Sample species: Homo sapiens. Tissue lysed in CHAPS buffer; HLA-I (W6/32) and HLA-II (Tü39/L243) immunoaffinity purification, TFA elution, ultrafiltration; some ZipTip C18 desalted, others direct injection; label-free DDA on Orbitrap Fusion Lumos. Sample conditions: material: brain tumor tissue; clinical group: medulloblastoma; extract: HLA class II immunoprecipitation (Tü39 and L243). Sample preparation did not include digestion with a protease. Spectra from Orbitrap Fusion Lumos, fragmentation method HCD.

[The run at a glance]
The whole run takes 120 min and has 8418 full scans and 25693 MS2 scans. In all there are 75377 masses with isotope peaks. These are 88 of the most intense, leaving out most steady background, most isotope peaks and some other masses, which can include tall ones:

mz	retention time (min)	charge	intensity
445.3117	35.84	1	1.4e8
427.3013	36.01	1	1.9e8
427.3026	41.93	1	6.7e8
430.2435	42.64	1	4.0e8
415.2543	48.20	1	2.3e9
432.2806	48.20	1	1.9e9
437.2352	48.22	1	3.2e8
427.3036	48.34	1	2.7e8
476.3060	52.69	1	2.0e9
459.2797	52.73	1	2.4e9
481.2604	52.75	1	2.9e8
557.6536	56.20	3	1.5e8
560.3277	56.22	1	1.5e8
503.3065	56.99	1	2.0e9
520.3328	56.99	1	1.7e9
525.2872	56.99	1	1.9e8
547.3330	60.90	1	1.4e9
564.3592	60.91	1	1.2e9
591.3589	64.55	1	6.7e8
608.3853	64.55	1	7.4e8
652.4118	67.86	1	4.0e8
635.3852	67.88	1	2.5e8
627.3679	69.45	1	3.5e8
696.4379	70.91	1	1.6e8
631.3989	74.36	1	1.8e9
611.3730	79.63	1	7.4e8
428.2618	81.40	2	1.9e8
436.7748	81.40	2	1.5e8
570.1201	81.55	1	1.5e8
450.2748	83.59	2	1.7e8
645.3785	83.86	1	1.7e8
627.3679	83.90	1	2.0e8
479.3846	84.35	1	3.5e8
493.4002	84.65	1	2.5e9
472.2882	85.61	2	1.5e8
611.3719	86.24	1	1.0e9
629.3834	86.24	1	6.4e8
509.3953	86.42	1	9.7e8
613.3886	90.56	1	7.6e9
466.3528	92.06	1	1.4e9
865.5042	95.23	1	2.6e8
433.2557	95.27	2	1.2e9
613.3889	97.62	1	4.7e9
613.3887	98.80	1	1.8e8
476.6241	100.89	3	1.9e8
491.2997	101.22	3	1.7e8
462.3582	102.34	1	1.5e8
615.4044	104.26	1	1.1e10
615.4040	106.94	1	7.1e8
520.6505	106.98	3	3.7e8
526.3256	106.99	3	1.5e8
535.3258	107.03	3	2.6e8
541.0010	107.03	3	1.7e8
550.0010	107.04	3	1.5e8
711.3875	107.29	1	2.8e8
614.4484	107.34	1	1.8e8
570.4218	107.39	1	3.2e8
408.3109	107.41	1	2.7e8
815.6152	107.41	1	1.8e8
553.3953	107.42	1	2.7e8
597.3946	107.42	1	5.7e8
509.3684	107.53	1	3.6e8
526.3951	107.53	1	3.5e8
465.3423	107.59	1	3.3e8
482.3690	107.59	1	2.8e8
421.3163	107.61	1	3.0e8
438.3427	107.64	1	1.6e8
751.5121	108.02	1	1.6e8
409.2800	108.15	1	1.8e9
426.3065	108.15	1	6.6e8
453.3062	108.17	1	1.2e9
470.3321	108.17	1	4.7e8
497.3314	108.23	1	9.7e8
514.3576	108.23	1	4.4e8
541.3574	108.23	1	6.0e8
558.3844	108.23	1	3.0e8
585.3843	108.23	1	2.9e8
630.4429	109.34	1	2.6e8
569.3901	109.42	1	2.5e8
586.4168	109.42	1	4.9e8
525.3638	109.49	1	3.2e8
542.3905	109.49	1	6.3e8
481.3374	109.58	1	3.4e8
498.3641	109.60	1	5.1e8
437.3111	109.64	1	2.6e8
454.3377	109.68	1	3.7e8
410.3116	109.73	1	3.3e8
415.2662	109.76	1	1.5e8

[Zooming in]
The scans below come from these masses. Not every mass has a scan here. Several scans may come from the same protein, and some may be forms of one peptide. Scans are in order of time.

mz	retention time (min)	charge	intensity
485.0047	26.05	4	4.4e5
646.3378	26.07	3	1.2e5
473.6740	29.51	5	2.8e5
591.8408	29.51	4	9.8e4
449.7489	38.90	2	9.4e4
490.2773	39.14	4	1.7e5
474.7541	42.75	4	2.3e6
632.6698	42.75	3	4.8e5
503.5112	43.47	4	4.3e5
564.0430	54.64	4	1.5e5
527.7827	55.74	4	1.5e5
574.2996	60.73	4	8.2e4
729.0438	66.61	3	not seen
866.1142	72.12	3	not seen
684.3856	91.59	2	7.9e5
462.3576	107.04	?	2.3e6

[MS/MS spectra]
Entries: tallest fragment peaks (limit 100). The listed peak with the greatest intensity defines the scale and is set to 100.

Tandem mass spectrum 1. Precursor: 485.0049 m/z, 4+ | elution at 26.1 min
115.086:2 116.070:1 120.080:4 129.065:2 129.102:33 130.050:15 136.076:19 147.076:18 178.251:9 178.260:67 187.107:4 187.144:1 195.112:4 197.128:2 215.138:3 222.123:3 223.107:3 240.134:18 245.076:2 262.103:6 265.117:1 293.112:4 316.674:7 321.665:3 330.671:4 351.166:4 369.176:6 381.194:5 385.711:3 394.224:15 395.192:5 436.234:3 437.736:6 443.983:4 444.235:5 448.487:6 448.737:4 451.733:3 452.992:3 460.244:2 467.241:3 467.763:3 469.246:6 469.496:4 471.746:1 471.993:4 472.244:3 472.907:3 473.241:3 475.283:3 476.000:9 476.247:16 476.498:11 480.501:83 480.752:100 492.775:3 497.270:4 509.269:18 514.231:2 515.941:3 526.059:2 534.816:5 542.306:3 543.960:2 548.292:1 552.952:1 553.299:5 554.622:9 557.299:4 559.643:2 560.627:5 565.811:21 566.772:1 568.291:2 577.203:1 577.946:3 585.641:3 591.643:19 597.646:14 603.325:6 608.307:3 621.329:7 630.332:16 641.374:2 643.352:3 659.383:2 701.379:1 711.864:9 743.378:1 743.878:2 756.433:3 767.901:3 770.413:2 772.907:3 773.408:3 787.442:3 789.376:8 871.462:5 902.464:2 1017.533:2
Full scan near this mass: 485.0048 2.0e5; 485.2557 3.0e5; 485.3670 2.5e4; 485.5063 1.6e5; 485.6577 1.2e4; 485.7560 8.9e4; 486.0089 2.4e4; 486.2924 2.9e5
Fragment matches: 147.076 is y1, 262.103 is y2, 659.383 is y5, 787.442 is y6, 394.224 is y6(2+), 1017.533 is y8, 509.269 is y8(2+), 565.811 is y9(2+), 630.332 is y10(2+), 711.864 is y11(2+), 560.627 is y13(3+), 603.325 is y14(3+), 597.646 is b14(3+), 129.065 is y1-H2O, 130.050 is y1-NH3, 245.076 is y2-NH3, 641.374 is y5-H2O, 770.413 is y6-NH3, 385.711 is y6-NH3(2+), 557.299 is y9-NH3(2+), 621.329 is y10-H2O(2+), 240.134 is b2-H2O, 369.176 is b3-H2O, 497.270 is b4-H2O, 330.671 is b5-H2O(2+), 789.376 is b6-H2O, 395.192 is b6-H2O(2+), 902.464 is b7-H2O, 451.733 is b7-H2O(2+), 772.907 is b12-H2O(2+), 480.501 is precursor-H2O(4+), 480.752 is precursor-NH3(4+), 187.144 is int(IT-CO), 197.128 is int(IT-H2O), 215.138 is int(IT), 265.117 is int(YE-CO), 293.112 is int(YE), 542.306 is int(EQRK), 136.076 is immonium Y, 773.408 is b12-H2O(2+)+i
Sequence: EKEKYEITEQRKIDQ
How sure: very strong, 99%
Source protein: Large ribosomal subunit protein eL6 (RPL6, Q02878)

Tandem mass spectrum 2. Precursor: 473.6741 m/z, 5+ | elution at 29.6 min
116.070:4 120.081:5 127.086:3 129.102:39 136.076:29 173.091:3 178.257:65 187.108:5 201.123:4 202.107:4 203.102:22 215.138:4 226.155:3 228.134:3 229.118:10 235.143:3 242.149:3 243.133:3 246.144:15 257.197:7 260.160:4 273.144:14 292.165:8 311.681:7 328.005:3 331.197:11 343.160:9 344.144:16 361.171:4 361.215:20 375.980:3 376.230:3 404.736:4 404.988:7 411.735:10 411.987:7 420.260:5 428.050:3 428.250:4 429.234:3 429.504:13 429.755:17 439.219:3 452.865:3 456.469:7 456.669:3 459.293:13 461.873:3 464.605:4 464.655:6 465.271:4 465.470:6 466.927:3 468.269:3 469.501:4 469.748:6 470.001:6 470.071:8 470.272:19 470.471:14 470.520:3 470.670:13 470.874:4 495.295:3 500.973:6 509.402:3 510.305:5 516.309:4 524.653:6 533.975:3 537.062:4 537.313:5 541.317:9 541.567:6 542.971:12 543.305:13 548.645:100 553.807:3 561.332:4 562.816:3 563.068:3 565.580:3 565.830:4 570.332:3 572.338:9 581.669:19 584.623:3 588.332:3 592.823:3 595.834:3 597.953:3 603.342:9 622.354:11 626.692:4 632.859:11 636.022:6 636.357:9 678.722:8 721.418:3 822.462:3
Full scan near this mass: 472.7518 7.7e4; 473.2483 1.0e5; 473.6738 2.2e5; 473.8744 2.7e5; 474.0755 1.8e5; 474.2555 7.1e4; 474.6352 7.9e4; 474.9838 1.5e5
Fragment matches: 203.102 is y2, 331.197 is y3, 459.293 is y4, 622.354 is y5, 311.681 is y5(2+), 721.418 is y6, 361.215 is y6(2+), 500.973 is y13(3+), 428.050 is y17(5+), 229.118 is b2, 541.317 is b4, 595.834 is b9(2+), 510.305 is b12(3+), 822.462 is b13(2+), 548.645 is b13(3+), 581.669 is b14(3+), 636.022 is b15(3+), 678.722 is b16(3+), 201.123 is a2, 470.071 is precursor-H2O(5+), 470.272 is precursor-NH3(5+), 420.260 is int(YKK), 136.076 is immonium Y, 428.250 is y17(5+)+i, 470.471 is precursor-NH3(5+)+i, 470.670 is precursor-NH3(5+)+2i, 470.874 is precursor-NH3(5+)+3i, 636.357 is b15(3+)+i
Sequence: VERRWHVARKPLDVYKKPS
How sure: very strong, 99%
Source protein: Autotaxin (ENPP2, Q13822)

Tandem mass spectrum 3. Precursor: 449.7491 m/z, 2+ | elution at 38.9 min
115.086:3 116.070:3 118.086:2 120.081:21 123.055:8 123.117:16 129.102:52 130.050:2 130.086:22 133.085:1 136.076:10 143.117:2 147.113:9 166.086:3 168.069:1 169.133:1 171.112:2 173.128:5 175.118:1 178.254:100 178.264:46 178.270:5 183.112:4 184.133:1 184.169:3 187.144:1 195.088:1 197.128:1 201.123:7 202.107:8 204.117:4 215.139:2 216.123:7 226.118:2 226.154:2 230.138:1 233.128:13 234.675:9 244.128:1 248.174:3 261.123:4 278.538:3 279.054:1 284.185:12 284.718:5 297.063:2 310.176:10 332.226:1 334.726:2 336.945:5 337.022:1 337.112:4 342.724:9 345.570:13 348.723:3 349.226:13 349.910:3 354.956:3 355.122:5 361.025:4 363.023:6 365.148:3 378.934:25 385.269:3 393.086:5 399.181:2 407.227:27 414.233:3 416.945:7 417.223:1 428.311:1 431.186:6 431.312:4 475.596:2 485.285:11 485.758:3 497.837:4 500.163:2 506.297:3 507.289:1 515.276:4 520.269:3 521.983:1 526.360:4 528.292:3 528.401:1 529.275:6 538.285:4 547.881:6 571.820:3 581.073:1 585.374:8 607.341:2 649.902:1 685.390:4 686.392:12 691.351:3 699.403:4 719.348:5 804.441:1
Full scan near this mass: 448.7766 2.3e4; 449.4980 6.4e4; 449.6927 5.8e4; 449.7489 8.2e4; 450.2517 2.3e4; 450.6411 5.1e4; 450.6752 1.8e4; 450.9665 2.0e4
Fragment matches: none
Sequence: none found

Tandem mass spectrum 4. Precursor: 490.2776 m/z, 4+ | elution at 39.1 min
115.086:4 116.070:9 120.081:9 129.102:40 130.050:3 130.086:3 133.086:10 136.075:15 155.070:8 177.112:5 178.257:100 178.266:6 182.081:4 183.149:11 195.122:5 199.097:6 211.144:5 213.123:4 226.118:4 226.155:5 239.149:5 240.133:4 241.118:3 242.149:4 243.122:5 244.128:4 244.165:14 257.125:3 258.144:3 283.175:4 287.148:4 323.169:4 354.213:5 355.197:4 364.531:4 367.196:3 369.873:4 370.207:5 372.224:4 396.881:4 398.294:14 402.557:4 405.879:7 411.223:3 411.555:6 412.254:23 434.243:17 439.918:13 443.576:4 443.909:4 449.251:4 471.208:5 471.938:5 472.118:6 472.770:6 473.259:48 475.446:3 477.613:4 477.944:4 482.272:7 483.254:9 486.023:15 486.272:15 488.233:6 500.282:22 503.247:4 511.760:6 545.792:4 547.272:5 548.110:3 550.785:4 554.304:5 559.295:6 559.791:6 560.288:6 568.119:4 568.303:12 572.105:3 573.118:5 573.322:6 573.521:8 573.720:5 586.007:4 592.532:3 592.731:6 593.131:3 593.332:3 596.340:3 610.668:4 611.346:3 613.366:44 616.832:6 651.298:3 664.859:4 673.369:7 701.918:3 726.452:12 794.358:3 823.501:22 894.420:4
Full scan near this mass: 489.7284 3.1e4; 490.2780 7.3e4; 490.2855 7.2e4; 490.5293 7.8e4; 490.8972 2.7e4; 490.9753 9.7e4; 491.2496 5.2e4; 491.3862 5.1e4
Fragment matches: 244.165 is y2, 372.224 is y3, 500.282 is y4, 613.366 is y5, 726.452 is y6, 823.501 is y7, 412.254 is y7(2+), 610.668 is y15(3+), 258.144 is b2, 488.233 is b4, 651.298 is b5, 894.420 is b7, 511.760 is b8(2+), 568.303 is b9(2+), 616.832 is b10(2+), 411.555 is b10(3+), 673.369 is b11(2+), 449.251 is b11(3+), 129.102 is y1-H2O, 130.086 is y1-NH3, 226.155 is y2-H2O, 354.213 is y3-H2O, 355.197 is y3-NH3, 482.272 is y4-H2O, 483.254 is y4-NH3, 596.340 is y5-NH3, 240.133 is b2-H2O, 241.118 is b2-NH3, 471.208 is b4-NH3, 503.247 is b8-NH3(2+), 559.295 is b9-H2O(2+), 559.791 is b9-NH3(2+), 664.859 is b11-NH3(2+), 486.023 is precursor-NH3(4+), 370.207 is int(LQQ), 136.075 is immonium Y, 486.272 is precursor-NH3(4+)+i, 560.288 is b9-NH3(2+)+i
Sequence: KETEYKDKIPLLQQPK
How sure: very strong, 99%
Source protein: Peptidyl-glycine alpha-amidating monooxygenase (PAM, P19021)

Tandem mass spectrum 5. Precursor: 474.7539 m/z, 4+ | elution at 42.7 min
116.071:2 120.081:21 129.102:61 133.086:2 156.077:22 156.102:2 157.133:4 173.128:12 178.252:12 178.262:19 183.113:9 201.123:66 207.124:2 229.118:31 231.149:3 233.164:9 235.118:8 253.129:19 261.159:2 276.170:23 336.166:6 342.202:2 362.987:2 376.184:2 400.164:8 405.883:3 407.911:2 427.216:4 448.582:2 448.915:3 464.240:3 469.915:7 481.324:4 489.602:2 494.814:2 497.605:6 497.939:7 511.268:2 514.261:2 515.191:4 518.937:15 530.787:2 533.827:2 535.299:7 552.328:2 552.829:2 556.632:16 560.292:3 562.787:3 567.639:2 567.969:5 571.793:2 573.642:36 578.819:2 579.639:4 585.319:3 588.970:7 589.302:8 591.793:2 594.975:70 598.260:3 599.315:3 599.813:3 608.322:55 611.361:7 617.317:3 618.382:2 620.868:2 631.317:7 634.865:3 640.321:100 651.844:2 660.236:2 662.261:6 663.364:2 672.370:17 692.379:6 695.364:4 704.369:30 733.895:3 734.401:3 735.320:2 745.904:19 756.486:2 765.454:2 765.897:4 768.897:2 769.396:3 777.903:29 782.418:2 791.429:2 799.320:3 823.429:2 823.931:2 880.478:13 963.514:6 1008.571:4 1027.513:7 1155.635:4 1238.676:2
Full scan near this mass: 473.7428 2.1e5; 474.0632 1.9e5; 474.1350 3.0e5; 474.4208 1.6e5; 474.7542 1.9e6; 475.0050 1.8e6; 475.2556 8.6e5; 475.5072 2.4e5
Fragment matches: 156.077 is y1, 253.129 is y2, 400.164 is y3, 515.191 is y4, 662.261 is y5, 799.320 is y6, 591.793 is y9(2+), 640.321 is y10(2+), 427.216 is y10(3+), 704.369 is y11(2+), 469.915 is y11(3+), 777.903 is y12(2+), 518.937 is y12(3+), 556.632 is y13(3+), 594.975 is y14(3+), 229.118 is b2, 342.202 is b3, 235.118 is y2-H2O, 336.166 is y3-CH4SO, 598.260 is y5-CH4SO, 735.320 is y6-CH4SO, 608.322 is y10-CH4SO(2+), 631.317 is y10-H2O(2+), 672.370 is y11-CH4SO(2+), 695.364 is y11-H2O(2+), 745.904 is y12-CH4SO(2+), 768.897 is y12-H2O(2+), 769.396 is y12-NH3(2+), 201.123 is a2, 233.164 is int(IF-CO), 261.159 is int(IF), 276.170 is int(FK), 376.184 is int(DIF), 481.324 is int(KPVR), 618.382 is int(PVRKH), 765.454 is int(PVRKHF), 120.081 is immonium F
Sequence: IDIFKPVRKHFDM(+15.99)PH
How sure: very strong, 99%
Source protein: Peptidyl-glycine alpha-amidating monooxygenase (PAM, P19021)

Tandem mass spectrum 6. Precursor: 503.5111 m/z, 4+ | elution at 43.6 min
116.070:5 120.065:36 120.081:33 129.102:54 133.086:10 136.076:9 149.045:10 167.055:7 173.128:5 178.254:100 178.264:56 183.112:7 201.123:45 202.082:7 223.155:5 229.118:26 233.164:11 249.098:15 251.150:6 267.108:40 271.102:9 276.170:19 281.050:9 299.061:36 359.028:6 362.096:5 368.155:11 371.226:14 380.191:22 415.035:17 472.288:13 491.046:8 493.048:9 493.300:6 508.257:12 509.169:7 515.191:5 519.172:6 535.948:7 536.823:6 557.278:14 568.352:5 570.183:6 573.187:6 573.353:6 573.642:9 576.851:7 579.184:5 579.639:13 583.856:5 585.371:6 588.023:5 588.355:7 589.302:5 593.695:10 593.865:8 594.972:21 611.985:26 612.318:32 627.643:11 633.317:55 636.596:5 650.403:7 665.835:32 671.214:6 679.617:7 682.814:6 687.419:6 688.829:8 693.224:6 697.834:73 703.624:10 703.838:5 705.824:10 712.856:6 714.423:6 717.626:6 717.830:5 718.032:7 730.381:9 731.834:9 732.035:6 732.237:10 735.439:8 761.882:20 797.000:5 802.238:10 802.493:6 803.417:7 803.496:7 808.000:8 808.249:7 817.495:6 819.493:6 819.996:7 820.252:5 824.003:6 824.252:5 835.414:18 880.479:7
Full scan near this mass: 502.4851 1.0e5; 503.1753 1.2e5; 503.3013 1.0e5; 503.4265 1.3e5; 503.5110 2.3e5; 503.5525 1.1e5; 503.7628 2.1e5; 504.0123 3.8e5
Against scan 5, this peptide measures about 115.03 Da heavier. Recurring here: that scan's b2. Moved by the same mass, divided by the ion's charge: that scan's y1 to 271.102 (y2 here), y2 to 368.155 (y3 here), y3 to 515.191 (y4 here), y10(2+) to 697.834 (y11(2+) here), y11(2+) to 761.882 (y12(2+) here).
Fragment matches: 271.102 is y2, 368.155 is y3, 515.191 is y4, 697.834 is y11(2+), 761.882 is y12(2+), 508.257 is y12(3+), 835.414 is y13(2+), 557.278 is y13(3+), 594.972 is y14(3+), 633.317 is y15(3+), 229.118 is b2, 714.423 is b6, 665.835 is y11-CH4SO(2+), 688.829 is y11-H2O(2+), 803.417 is y13-CH4SO(2+), 201.123 is a2, 472.288 is int(FKPV), 120.081 is immonium F
Sequence: IDIFKPVRKHFDM(+15.99)PHD
How sure: strong, 95%
Source protein: Peptidyl-glycine alpha-amidating monooxygenase (PAM, P19021)

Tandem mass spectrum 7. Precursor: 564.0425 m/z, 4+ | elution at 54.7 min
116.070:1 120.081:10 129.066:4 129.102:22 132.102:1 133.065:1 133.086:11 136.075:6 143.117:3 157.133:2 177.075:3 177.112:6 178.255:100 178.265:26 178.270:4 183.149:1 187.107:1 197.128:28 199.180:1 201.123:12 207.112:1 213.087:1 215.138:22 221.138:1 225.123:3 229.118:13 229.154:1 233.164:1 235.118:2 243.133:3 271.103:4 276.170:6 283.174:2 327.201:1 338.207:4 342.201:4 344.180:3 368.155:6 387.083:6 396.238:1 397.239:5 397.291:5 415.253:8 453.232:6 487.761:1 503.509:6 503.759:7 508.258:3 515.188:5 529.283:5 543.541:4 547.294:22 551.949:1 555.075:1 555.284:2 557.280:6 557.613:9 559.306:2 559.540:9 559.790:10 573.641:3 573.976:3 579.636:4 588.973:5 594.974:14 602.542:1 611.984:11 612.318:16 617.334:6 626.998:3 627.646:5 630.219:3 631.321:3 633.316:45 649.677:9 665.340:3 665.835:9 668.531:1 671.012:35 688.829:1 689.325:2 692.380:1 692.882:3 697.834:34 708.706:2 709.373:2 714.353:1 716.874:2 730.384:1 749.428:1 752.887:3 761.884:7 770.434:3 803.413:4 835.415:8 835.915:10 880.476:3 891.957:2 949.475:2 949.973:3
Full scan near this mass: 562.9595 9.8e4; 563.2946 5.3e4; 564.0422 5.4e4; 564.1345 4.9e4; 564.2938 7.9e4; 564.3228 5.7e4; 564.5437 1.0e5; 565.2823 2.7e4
Against scan 6, the neutral mass is about 242.13 Da heavier. The peaks in common include that scan's y4, y11(2+), y12(2+), y12(3+), y13(2+), y13(3+), y14(3+) and y15(3+).
Fragment matches: 271.103 is y2, 368.155 is y3, 515.188 is y4, 630.219 is y5, 697.834 is y11(2+), 761.884 is y12(2+), 508.258 is y12(3+), 835.415 is y13(2+), 557.280 is y13(3+), 891.957 is y14(2+), 594.974 is y14(3+), 949.475 is y15(2+), 633.316 is y15(3+), 671.012 is y16(3+), 503.509 is y16(4+), 708.706 is y17(3+), 243.133 is b2, 665.835 is y11-CH4SO(2+), 688.829 is y11-H2O(2+), 689.325 is y11-NH3(2+), 803.413 is y13-CH4SO(2+), 225.123 is b2-H2O, 338.207 is b3-H2O, 453.232 is b4-H2O, 215.138 is a2, 559.540 is precursor-H2O(4+), 559.790 is precursor-NH3(4+), 342.201 is int(IID), 120.081 is immonium F, 503.759 is y16(4+)+i, 557.613 is y13(3+)+i, 835.915 is y13(2+)+i, 949.973 is y15(2+)+i
Sequence: EIIDIFKPVRKHFDM(+15.99)PHD
How sure: very strong, 99%
Source protein: Peptidyl-glycine alpha-amidating monooxygenase (PAM, P19021)

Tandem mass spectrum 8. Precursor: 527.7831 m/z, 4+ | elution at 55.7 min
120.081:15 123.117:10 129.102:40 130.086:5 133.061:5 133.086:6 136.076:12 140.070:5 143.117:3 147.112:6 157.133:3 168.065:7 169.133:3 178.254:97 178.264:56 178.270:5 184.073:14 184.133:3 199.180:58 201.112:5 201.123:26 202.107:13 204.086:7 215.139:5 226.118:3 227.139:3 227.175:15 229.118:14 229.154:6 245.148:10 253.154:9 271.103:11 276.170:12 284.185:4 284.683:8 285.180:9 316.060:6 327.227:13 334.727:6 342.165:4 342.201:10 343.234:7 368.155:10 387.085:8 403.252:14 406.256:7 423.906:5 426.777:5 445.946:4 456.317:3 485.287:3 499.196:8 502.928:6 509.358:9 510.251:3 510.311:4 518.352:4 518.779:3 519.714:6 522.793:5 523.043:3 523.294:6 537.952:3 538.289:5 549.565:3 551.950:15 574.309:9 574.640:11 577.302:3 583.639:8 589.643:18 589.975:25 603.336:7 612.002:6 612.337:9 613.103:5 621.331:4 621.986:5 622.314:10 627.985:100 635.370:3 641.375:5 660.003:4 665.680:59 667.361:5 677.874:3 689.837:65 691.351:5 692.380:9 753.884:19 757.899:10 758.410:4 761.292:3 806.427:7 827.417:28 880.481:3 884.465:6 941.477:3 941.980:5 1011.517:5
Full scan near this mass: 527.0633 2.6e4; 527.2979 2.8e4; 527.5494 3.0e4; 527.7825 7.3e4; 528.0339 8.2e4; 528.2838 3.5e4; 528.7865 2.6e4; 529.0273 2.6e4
Compared with scan 6, this peptide measures about 97.09 Da heavier. Shared peaks include that scan's y2 and y3. Shifted by that mass, divided by the ion's charge: that scan's y13(3+) to 589.643 (y14(3+) here), y15(3+) to 665.680 (y16(3+) here).
Fragment matches: 271.103 is y2, 368.155 is y3, 499.196 is y4, 761.292 is y6, 689.837 is y11(2+), 753.884 is y12(2+), 502.928 is y12(3+), 827.417 is y13(2+), 551.950 is y13(3+), 589.643 is y14(3+), 941.477 is y15(2+), 627.985 is y15(3+), 665.680 is y16(3+), 227.175 is b2, 342.201 is b3, 199.180 is a2, 120.081 is immonium F, 589.975 is y14(3+)+i, 941.980 is y15(2+)+i
Sequence: IIDIFKPVRKHFDMPHD
How sure: very strong, 99%
Source protein: Peptidyl-glycine alpha-amidating monooxygenase (PAM, P19021)

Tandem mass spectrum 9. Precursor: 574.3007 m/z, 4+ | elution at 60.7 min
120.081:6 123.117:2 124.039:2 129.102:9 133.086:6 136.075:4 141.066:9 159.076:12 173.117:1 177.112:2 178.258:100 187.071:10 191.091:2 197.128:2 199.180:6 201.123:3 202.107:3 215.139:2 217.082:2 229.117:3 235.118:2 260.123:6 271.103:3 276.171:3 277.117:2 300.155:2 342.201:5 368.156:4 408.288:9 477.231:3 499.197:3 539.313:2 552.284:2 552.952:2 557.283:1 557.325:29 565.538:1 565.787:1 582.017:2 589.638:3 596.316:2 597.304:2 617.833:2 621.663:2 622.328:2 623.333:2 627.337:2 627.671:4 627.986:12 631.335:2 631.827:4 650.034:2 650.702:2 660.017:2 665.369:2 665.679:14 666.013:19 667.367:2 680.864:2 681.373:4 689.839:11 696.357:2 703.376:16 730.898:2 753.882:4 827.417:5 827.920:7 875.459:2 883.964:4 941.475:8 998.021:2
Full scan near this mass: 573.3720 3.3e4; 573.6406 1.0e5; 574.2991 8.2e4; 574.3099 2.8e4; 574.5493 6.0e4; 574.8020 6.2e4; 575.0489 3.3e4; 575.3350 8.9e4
Compared with scan 8, the neutral mass is about 186.07 Da heavier. Shared peaks include scan 8's y4, y11(2+), y12(2+), y13(2+), y14(3+), y15(2+), y15(3+) and y16(3+).
Fragment matches: 271.103 is y2, 368.156 is y3, 499.197 is y4, 689.839 is y11(2+), 753.882 is y12(2+), 827.417 is y13(2+), 883.964 is y14(2+), 589.638 is y14(3+), 941.475 is y15(2+), 627.986 is y15(3+), 998.021 is y16(2+), 665.679 is y16(3+), 703.376 is y17(3+), 187.071 is b2, 300.155 is b3, 623.333 is b6-H2O, 159.076 is a2, 342.201 is int(IID), 120.081 is immonium F, 666.013 is y16(3+)+i, 827.920 is y13(2+)+i
Sequence: GEIIDIFKPVRKHFDMPHD
How sure: very strong, 99%
Source protein: Peptidyl-glycine alpha-amidating monooxygenase (PAM, P19021)

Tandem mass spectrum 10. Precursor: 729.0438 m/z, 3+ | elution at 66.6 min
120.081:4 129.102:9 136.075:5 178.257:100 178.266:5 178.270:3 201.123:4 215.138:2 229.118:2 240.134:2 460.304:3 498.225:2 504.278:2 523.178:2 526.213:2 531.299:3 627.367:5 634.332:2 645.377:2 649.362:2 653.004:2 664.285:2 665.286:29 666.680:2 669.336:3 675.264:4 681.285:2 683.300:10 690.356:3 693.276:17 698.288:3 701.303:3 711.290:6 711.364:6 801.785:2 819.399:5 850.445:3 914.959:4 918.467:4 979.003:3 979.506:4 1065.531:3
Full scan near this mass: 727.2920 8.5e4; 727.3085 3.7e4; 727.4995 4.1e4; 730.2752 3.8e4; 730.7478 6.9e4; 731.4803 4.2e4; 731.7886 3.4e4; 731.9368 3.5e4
Fragment matches: 504.278 is y4, 690.356 is y5, 819.399 is y6, 918.467 is y7, 1065.531 is y8, 850.445 is y13(2+), 914.959 is y14(2+), 979.003 is y15(2+), 653.004 is y15(3+), 229.118 is b2, 634.332 is b10(2+), 201.123 is a2, 120.081 is immonium F, 136.075 is immonium Y, 979.506 is y15(2+)+i
Sequence: VEKELTYEKFVEWTRLD
How sure: very strong, 99%
Source protein: Serpin B6 (SERPINB6, P35237)

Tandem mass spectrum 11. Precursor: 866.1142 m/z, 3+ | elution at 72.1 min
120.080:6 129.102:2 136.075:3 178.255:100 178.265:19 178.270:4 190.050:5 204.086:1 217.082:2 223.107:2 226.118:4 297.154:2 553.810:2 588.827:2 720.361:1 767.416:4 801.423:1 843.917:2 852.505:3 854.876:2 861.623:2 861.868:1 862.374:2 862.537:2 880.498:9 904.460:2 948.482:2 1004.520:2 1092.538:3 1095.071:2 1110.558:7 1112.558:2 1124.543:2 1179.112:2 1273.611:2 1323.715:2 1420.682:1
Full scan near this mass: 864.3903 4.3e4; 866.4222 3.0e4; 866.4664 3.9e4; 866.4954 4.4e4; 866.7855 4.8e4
Fragment matches: 223.107 is y2, 720.361 is y7, 1110.558 is y11, 1273.611 is y12, 1420.682 is y13, 767.416 is b7, 880.498 is b8, 588.827 is b11(2+), 1323.715 is b12, 1092.538 is y11-H2O, 1179.112 is b22-NH3(2+), 852.505 is a8, 297.154 is int(PQA), 120.080 is immonium F, 136.075 is immonium Y
Sequence: IGRQSPQLPQAFYPVGHPVDVSFG
How sure: strong, 90%
Source protein: Peptidyl-glycine alpha-amidating monooxygenase (PAM, P19021)

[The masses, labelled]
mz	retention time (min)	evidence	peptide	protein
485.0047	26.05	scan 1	EKEKYEITEQRKIDQ	RPL6
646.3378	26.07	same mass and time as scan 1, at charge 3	EKEKYEITEQRKIDQ	RPL6
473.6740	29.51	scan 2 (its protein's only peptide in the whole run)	VERRWHVARKPLDVYKKPS	ENPP2 (rests on one peptide)
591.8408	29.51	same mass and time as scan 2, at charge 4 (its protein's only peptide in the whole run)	VERRWHVARKPLDVYKKPS	ENPP2 (rests on one peptide)
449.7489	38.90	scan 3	no label	-
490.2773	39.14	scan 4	KETEYKDKIPLLQQPK	PAM
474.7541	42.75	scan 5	IDIFKPVRKHFDM(+15.99)PH	PAM
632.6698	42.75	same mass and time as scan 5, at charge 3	IDIFKPVRKHFDM(+15.99)PH	PAM
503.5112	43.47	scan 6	IDIFKPVRKHFDM(+15.99)PHD	PAM
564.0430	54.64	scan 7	EIIDIFKPVRKHFDM(+15.99)PHD	PAM
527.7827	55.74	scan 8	IIDIFKPVRKHFDMPHD	PAM
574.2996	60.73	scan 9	GEIIDIFKPVRKHFDMPHD	PAM
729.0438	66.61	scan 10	VEKELTYEKFVEWTRLD	SERPINB6
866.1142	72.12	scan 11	IGRQSPQLPQAFYPVGHPVDVSFG	PAM
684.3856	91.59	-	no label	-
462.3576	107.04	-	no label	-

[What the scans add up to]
- Scans 4, 5, 6, 7, 8, 9 and 11: 7 peptides of Peptidyl-glycine alpha-amidating monooxygenase (PAM, P19021). These scans cover residues 258-281, 363-378 and 766-784 of its 973 residues.